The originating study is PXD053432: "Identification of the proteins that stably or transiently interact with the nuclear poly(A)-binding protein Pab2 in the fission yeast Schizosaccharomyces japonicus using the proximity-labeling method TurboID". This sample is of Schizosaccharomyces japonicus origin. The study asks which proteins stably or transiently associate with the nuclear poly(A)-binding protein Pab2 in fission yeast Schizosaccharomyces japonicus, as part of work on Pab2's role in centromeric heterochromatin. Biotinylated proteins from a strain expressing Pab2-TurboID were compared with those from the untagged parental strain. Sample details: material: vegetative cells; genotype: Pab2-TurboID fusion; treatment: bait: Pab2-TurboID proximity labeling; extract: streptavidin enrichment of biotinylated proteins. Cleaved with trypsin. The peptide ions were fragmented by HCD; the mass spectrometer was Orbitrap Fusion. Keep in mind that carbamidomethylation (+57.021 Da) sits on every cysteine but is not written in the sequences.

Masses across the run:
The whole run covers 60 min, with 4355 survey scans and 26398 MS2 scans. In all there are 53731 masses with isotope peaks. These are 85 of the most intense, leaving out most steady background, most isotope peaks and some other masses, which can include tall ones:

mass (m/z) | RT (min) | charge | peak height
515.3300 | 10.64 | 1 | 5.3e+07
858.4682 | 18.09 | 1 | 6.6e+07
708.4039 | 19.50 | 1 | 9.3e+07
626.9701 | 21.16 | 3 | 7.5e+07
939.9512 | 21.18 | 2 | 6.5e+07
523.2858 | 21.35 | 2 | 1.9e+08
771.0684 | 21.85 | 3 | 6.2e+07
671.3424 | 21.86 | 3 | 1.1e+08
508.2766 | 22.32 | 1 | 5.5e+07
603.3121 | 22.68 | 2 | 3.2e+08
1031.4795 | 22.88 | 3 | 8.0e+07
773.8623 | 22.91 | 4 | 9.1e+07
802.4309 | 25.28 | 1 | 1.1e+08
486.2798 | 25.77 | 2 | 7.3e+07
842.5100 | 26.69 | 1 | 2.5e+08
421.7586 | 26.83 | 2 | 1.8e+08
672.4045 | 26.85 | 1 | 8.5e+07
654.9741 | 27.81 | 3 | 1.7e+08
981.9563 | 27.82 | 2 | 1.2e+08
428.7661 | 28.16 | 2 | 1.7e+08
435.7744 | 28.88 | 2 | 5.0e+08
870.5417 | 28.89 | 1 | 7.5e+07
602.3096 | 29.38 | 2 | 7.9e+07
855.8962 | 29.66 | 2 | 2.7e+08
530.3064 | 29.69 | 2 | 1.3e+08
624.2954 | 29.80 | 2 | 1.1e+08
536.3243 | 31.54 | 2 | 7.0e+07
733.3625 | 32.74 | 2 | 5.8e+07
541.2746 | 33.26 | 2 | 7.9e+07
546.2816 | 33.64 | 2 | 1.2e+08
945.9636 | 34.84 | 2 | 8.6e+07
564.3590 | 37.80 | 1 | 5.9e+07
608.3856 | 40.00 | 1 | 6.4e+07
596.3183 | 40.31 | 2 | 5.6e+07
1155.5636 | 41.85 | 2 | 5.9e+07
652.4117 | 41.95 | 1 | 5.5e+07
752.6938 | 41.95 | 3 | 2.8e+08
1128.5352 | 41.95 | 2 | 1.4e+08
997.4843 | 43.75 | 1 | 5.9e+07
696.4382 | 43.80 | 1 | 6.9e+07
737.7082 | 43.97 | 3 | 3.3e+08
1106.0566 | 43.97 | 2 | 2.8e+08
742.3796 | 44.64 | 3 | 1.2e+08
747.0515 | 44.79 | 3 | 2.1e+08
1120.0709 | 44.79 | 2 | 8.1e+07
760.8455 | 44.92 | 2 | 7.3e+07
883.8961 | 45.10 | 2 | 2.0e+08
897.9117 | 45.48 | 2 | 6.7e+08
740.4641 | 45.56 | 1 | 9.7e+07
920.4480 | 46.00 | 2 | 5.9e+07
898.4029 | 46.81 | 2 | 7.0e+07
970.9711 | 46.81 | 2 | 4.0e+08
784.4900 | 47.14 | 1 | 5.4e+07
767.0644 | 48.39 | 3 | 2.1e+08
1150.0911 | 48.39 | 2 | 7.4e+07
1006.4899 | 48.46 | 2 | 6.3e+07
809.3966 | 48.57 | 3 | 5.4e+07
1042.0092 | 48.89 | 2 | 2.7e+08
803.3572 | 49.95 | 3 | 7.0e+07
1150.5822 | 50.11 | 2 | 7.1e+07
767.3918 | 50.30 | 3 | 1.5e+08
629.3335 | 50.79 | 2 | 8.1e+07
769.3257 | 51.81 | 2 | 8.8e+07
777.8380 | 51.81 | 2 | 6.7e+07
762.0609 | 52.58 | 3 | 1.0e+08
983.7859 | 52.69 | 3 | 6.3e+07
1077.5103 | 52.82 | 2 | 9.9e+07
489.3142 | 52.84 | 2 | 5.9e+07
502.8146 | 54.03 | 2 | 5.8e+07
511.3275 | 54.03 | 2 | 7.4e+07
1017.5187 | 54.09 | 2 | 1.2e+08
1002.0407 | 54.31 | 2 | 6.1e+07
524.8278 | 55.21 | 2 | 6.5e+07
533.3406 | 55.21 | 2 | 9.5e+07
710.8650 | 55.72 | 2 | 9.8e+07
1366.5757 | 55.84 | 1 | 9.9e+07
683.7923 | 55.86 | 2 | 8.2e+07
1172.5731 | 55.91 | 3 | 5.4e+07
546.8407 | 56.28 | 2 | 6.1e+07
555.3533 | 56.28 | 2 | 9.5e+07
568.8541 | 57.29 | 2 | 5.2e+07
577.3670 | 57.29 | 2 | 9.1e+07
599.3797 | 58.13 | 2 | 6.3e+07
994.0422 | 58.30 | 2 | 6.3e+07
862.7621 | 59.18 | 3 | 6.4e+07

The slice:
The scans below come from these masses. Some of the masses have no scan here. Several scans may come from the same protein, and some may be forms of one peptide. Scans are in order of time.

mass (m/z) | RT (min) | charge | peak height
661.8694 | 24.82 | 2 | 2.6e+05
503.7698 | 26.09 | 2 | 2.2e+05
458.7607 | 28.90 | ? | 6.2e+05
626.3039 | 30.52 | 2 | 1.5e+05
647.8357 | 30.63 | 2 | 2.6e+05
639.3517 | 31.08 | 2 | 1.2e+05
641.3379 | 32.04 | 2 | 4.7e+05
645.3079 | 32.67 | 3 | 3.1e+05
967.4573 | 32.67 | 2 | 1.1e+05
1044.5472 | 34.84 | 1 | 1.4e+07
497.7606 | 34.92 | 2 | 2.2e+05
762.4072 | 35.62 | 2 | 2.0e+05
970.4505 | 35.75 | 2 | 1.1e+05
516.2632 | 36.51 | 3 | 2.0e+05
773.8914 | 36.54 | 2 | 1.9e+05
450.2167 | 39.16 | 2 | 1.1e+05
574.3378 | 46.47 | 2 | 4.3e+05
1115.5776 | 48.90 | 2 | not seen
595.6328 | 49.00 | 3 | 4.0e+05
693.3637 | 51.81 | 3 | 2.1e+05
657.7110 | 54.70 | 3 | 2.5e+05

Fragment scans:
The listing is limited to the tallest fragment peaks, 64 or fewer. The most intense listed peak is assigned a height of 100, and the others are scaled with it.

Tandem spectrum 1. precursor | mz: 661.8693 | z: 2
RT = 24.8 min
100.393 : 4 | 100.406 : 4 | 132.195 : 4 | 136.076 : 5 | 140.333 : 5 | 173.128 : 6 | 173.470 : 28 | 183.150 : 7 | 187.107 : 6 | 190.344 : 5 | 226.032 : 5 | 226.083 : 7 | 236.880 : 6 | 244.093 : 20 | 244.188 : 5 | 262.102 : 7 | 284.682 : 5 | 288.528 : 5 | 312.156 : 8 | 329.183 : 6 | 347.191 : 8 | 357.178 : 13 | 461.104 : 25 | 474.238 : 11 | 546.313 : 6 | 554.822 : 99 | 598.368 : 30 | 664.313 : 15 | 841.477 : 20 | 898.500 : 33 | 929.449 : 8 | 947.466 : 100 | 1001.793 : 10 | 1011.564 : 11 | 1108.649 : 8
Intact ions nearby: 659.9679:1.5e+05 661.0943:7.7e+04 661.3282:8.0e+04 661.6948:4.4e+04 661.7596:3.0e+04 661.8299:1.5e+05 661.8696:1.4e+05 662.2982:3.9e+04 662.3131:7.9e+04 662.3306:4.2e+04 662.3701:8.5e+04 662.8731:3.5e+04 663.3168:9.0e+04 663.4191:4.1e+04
What each peak is: 841.48 = y8; 898.50 = y9; 554.82 = y11 2+; 312.16 = b3; 546.31 = y11-NH3 2+; 187.11 = a2
Top hit: DVPLGPDGKPLSK
Reliability: 0.90

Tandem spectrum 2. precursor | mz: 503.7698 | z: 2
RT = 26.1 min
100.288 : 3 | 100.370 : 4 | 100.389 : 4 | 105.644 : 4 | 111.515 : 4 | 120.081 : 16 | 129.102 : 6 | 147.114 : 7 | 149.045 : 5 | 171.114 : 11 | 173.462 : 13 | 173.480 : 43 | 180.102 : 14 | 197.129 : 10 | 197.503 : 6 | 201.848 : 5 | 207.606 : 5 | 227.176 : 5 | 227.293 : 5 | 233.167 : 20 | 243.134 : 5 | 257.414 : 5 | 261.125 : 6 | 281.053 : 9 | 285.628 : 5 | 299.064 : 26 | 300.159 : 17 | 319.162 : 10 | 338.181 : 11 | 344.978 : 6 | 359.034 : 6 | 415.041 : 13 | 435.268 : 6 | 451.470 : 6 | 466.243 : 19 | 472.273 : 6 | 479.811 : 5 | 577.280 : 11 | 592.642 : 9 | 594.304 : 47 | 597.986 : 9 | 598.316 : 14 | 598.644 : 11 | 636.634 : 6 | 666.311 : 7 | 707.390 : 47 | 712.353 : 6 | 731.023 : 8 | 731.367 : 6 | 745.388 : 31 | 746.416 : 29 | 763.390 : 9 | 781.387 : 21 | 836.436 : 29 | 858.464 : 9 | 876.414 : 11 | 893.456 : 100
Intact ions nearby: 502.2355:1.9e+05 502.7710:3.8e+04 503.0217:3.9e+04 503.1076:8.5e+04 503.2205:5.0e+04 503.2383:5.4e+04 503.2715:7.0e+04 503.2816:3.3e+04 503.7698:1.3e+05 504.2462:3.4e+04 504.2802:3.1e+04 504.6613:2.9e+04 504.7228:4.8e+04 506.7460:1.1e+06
What each peak is: 338.18 = y2; 466.24 = y3; 594.30 = y4; 707.39 = y5; 836.44 = y6; 893.46 = y7; 171.11 = b2; 300.16 = b3; 577.28 = y4-NH3; 876.41 = y7-NH3
Top hit: LGELQQYR
Reliability: 0.99

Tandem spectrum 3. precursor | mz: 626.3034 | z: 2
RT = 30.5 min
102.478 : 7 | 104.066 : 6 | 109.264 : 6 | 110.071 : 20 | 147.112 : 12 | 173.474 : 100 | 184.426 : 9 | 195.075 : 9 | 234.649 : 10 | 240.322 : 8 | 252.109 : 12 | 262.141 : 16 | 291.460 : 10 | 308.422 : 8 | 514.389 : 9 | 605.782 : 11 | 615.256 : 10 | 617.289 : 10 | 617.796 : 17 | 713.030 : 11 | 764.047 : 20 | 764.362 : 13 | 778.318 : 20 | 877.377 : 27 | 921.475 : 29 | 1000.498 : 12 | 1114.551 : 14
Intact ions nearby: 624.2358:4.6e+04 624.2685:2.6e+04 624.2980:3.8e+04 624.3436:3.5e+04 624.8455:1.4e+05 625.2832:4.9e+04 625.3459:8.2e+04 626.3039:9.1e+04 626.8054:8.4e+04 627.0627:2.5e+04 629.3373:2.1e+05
What each peak is: 147.11 = y1; 262.14 = y2; 1000.50 = y8; 1114.55 = y9; 252.11 = b2; 615.26 = b5; 778.32 = b6; 877.38 = b7; 617.29 = p-H2O 2+; 617.80 = p-NH3 2+; 110.07 = imm. H
Top hit: HNTDFYVIDK
Reliability: 0.99

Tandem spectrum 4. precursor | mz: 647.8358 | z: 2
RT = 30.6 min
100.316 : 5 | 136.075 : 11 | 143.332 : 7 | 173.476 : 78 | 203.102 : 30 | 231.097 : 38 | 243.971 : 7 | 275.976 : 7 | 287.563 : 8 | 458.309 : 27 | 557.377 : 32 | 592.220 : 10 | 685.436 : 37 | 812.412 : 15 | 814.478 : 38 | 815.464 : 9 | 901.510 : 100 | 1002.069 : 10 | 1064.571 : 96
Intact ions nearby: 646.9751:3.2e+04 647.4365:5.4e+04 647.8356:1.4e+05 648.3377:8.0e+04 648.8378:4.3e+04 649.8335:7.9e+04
What each peak is: 458.31 = y4; 557.38 = y5; 685.44 = y6; 814.48 = y7; 901.51 = y8; 1064.57 = y9; 231.10 = b2; 592.22 = b5-H2O; 203.10 = a2; 136.08 = imm. Y
Top hit: TEYSEQVAIVR
Reliability: 0.99

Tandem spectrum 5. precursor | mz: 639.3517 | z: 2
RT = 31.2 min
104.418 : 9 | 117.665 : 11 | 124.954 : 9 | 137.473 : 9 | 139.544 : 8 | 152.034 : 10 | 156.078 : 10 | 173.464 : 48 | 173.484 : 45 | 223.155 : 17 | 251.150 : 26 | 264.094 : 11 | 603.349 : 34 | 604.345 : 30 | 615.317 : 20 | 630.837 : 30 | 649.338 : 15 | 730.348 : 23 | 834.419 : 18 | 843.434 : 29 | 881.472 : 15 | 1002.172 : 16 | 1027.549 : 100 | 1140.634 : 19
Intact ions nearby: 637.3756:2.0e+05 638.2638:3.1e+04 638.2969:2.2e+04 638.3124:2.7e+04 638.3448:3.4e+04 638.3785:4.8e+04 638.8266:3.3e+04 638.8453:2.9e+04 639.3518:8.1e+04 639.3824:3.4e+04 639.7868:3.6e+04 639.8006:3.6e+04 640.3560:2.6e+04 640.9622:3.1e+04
What each peak is: 615.32 = y6; 730.35 = y7; 843.43 = y8; 1027.55 = y10; 1140.63 = y11; 251.15 = b2; 223.16 = a2; 630.84 = p-NH3 2+
Top hit: HLALIDAASNPR
Reliability: 0.90

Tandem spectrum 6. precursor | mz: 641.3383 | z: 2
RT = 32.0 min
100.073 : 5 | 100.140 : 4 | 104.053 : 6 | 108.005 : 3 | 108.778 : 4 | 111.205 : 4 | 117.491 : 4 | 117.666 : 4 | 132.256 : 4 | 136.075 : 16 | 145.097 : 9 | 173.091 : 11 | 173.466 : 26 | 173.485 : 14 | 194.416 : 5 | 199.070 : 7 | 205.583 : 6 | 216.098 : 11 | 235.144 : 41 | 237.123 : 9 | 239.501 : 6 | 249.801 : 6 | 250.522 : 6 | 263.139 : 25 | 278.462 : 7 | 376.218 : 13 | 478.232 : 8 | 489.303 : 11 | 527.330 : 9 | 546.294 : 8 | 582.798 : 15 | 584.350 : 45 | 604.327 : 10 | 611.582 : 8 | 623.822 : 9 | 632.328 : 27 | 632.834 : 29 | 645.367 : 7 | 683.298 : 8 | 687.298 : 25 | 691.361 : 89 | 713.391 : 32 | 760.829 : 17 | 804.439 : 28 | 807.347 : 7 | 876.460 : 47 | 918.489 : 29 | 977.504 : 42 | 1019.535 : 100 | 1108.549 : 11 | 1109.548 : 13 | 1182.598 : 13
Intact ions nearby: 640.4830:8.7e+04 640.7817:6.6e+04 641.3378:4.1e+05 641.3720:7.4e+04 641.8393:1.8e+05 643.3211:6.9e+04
What each peak is: 376.22 = y4; 489.30 = y5; 604.33 = y6; 691.36 = y7; 804.44 = y8; 918.49 = y9; 1019.54 = y10; 1182.60 = y11; 263.14 = b2; 478.23 = b4; 582.80 = y11-H2O 2+; 235.14 = a2; 632.33 = p-H2O 2+; 216.10 = int(TN); 136.08 = imm. Y; 632.83 = p-H2O 2+ M+1
Top hit: VYTNISDISAAK
Reliability: 0.99

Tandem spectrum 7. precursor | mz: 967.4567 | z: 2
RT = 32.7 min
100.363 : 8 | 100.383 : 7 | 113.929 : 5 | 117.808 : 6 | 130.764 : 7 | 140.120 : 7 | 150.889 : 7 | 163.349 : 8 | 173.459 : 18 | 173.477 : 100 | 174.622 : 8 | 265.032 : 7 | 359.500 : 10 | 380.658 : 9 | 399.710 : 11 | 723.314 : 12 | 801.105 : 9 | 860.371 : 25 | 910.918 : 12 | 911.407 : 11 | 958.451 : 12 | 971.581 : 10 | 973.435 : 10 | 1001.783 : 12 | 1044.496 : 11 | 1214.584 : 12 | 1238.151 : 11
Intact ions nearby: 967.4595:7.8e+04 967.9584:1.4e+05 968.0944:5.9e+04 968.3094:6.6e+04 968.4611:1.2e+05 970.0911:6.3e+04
What each peak is: 723.31 = y6; 860.37 = y7; 1044.50 = y9; 1214.58 = y11; 910.92 = y16 2+; 958.45 = p-H2O 2+
Top hit: IGYEQEGLAIHTESACR
Reliability: 0.90

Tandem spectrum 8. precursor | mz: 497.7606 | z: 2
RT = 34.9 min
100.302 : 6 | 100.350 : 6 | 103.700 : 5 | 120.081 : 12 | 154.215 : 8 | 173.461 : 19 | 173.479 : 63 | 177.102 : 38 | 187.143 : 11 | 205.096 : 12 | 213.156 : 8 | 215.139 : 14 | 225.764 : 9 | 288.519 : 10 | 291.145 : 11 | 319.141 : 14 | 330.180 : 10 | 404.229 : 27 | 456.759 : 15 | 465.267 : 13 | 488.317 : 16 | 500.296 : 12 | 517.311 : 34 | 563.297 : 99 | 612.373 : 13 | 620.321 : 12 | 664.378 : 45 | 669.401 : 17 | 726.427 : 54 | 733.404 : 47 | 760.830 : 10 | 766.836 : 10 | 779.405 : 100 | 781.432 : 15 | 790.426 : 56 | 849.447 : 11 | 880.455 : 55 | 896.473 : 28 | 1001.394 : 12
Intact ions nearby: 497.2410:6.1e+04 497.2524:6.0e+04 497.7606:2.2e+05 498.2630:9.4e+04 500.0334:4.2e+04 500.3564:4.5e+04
What each peak is: 563.30 = y5; 733.40 = y7; 790.43 = y8; 205.10 = b2; 319.14 = b4; 330.18 = y6-NH3 2+; 669.40 = y7-CH4SO; 726.43 = y8-CH4SO; 177.10 = a2; 291.15 = a4; 120.08 = imm. F
Top hit: GFGGIGAIM[Oxidation]R
Reliability: 0.90

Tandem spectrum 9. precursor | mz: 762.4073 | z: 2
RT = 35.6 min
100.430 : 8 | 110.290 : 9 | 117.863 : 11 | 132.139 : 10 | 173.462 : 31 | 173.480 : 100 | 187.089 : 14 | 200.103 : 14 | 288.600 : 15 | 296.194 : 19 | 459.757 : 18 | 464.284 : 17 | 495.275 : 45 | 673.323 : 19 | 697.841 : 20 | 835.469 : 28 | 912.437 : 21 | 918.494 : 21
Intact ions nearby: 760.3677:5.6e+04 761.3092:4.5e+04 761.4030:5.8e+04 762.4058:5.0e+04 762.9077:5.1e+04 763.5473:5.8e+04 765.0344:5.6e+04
What each peak is: none
Top hit: unassigned

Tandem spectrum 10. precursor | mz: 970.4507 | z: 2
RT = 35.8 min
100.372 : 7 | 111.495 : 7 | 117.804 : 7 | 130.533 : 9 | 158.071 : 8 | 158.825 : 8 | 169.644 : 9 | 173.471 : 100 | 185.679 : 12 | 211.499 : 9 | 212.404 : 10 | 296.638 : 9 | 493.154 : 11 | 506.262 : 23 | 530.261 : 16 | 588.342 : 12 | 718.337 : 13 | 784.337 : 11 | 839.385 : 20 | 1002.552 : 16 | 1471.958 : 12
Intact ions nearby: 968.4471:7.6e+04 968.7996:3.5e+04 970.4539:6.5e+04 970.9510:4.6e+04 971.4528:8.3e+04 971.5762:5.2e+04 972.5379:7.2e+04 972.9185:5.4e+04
What each peak is: 530.26 = y4; 839.39 = y14 2+; 506.26 = b4; 718.34 = b6
Top hit: YVKDPDFEDLSTPEER
Reliability: 0.90

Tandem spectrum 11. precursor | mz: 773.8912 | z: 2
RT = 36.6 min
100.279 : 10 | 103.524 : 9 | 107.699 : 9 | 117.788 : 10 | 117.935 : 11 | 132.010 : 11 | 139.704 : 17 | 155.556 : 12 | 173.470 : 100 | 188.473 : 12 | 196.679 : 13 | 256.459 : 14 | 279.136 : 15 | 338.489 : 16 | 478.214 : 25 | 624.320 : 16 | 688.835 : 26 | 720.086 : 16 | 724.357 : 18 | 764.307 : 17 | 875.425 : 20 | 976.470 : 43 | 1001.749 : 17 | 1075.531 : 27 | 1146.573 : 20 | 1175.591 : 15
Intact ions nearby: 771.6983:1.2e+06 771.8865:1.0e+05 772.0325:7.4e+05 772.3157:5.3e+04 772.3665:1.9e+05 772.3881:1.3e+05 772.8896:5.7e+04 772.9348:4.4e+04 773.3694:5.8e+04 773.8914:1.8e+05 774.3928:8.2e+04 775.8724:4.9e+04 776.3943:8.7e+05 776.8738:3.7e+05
What each peak is: 478.21 = y4; 875.43 = y7; 976.47 = y8; 1075.53 = y9; 1146.57 = y10; 624.32 = y11 2+; 688.84 = y12 2+; 724.36 = y13 2+
Top hit: VAETAVTHFITDDK
Reliability: 0.99

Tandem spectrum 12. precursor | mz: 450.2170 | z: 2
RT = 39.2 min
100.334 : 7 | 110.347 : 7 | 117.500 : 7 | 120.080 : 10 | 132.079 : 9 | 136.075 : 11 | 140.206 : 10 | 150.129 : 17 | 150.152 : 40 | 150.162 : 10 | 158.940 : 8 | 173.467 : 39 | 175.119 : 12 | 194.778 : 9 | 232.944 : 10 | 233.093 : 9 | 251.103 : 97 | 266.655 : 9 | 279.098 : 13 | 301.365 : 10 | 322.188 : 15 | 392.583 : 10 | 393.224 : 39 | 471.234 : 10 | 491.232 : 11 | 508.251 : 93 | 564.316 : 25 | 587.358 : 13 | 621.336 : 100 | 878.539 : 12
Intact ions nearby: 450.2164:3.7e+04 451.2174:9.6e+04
What each peak is: 175.12 = y1; 322.19 = y2; 393.22 = y3; 508.25 = y4; 621.34 = y5; 279.10 = b2; 251.10 = a2; 120.08 = imm. F; 136.08 = imm. Y
Top hit: DYIDAFR
Reliability: 0.99

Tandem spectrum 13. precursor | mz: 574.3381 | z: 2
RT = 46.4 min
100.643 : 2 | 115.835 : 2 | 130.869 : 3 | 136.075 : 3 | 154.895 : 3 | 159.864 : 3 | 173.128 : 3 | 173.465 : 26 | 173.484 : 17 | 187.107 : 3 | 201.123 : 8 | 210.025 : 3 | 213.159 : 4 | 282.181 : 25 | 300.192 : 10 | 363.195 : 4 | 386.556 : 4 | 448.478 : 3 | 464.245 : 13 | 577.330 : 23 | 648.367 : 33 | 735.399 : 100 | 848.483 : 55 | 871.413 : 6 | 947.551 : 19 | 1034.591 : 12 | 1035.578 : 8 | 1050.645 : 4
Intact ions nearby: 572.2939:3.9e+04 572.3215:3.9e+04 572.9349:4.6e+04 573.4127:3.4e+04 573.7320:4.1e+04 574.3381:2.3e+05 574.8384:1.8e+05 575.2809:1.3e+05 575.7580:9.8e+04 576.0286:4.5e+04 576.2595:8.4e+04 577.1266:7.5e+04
What each peak is: 363.20 = y3; 464.25 = y4; 577.33 = y5; 648.37 = y6; 735.40 = y7; 848.48 = y8; 947.55 = y9; 1034.59 = y10; 201.12 = b2; 300.19 = b3; 282.18 = b3-H2O; 173.13 = a2; 187.11 = int(SV); 213.16 = int(VL)
Top hit: LSVLSAITSTR
Reliability: 0.99

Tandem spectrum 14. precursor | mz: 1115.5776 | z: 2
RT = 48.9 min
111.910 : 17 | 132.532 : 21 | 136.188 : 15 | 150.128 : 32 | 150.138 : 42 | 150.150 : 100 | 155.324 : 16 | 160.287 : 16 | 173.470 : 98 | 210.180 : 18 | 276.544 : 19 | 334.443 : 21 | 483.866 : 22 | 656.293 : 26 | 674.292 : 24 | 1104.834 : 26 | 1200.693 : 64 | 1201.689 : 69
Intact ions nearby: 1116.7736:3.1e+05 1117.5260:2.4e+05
What each peak is: none
Top hit: unknown

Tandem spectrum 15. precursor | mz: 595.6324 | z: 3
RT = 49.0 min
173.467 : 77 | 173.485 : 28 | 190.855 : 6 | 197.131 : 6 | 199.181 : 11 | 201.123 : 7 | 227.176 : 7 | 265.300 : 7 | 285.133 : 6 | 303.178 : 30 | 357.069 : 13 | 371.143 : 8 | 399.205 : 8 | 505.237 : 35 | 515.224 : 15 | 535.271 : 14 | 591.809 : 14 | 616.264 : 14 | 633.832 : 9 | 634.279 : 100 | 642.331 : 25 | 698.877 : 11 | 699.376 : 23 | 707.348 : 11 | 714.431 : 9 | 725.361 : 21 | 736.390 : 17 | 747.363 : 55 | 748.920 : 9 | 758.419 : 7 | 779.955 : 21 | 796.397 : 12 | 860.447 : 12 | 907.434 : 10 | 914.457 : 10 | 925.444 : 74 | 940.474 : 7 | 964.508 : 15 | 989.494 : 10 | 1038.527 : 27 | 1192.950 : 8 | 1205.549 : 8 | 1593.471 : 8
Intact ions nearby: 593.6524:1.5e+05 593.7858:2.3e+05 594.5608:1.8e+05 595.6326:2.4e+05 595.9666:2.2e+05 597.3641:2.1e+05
What each peak is: 303.18 = y2; 505.24 = y4; 634.28 = y5; 747.36 = y6; 860.45 = y7; 989.49 = y8; 285.13 = b2; 515.22 = b4; 725.36 = b6; 796.40 = b7; 925.44 = b8; 1038.53 = b9; 616.26 = y5-H2O; 707.35 = b6-H2O; 907.43 = b8-H2O; 199.18 = int(LL-CO); 227.18 = int(LL)
Top hit: FHTEPLAELLESDQR
Reliability: 0.99

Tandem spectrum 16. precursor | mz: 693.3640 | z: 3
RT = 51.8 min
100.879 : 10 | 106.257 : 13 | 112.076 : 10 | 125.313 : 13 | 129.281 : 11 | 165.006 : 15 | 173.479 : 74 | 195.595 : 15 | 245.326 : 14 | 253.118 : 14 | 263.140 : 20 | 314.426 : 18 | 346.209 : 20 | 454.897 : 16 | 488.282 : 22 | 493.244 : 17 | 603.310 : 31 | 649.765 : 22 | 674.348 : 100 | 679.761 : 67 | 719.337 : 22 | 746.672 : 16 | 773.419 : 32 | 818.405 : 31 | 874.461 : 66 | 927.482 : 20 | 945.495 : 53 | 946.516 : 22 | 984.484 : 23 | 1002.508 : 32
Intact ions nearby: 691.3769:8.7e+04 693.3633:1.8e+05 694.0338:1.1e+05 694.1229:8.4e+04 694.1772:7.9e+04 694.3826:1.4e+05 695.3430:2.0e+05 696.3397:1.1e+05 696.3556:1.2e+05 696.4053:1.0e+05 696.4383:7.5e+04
What each peak is: 346.21 = y3; 488.28 = y5; 603.31 = y6; 674.35 = y7; 773.42 = y8; 874.46 = y9; 945.50 = y10; 263.14 = b2; 719.34 = b6; 818.41 = b7; 927.48 = y10-H2O
Top hit: YVQEQAVTTIATVADAAAQK
Reliability: 0.99

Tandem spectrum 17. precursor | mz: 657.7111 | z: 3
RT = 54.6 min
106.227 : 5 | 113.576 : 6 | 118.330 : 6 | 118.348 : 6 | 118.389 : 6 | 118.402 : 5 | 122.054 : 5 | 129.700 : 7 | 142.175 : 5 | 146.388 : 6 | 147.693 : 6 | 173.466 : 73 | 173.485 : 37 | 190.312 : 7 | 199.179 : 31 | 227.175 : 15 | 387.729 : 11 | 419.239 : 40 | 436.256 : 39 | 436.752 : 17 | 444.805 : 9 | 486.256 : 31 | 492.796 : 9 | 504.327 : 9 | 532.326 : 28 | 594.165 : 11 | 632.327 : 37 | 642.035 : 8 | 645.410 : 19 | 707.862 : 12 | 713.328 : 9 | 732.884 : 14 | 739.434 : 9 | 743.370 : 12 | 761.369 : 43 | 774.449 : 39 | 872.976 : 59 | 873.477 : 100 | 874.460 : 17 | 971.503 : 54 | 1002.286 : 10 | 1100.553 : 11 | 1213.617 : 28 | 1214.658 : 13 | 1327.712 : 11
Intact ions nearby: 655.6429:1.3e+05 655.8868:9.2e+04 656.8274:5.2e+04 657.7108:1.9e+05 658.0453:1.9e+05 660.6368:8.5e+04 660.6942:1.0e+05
What each peak is: 632.33 = y6; 761.37 = y7; 874.46 = y8; 971.50 = y9; 486.26 = y9 2+; 1100.55 = y10; 1213.62 = y11; 872.98 = y16 2+; 227.18 = b2; 645.41 = b6; 743.37 = y7-H2O; 199.18 = a2; 419.24 = int(PAIH); 532.33 = int(PAIHI); 873.48 = y16 2+ M+1
Top hit: LLPAIHILEPIEGEDAIK
Reliability: 0.90

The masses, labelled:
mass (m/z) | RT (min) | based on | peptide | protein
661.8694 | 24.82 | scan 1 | DVPLGPDGKPLSK | drs1
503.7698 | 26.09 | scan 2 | LGELQQYR | sap1
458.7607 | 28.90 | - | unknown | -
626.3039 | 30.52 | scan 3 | HNTDFYVIDK | drs1
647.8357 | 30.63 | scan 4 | TEYSEQVAIVR | drs1
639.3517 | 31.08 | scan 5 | HLALIDAASNPR | hem13
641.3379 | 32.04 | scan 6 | VYTNISDISAAK | drs1
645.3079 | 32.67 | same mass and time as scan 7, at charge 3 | IGYEQEGLAIHTESACR | sap1
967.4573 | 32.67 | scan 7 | IGYEQEGLAIHTESACR | sap1
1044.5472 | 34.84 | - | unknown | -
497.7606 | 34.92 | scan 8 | GFGGIGAIM[Oxidation]R | erf1
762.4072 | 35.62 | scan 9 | unknown | -
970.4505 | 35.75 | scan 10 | YVKDPDFEDLSTPEER | drs1
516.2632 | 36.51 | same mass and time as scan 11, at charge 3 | VAETAVTHFITDDK | erf1
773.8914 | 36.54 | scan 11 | VAETAVTHFITDDK | erf1
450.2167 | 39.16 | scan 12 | DYIDAFR | drs1
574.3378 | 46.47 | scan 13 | LSVLSAITSTR | erf1
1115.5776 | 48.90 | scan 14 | unknown | -
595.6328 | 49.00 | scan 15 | FHTEPLAELLESDQR | erf1
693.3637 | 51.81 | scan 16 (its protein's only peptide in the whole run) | YVQEQAVTTIATVADAAAQK | sal3 (rests on one peptide)
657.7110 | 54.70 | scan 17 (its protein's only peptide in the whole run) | LLPAIHILEPIEGEDAIK | rpc40 (rests on one peptide)

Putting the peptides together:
- Scans 1, 3, 4, 6, 10 and 12: 6 peptides of Aspartate--tRNA ligase, cytoplasmic (drs1, B6K008). These scans cover residues 22-34, 91-102, 377-387, 437-452, 462-471 and 532-538 of its 579 residues.
- Scans 2 and 7: 2 peptides of Switch-activating protein Sap1 (sap1, B6JV45). These scans cover residues 74-90 and 131-138 of its 265 residues.
- Scans 8, 11, 13 and 15: 4 peptides of Translation release factor eRF1 (erf1, B6JVD1). These scans cover residues 69-79, 131-145, 205-218 and 407-416 of its 434 residues.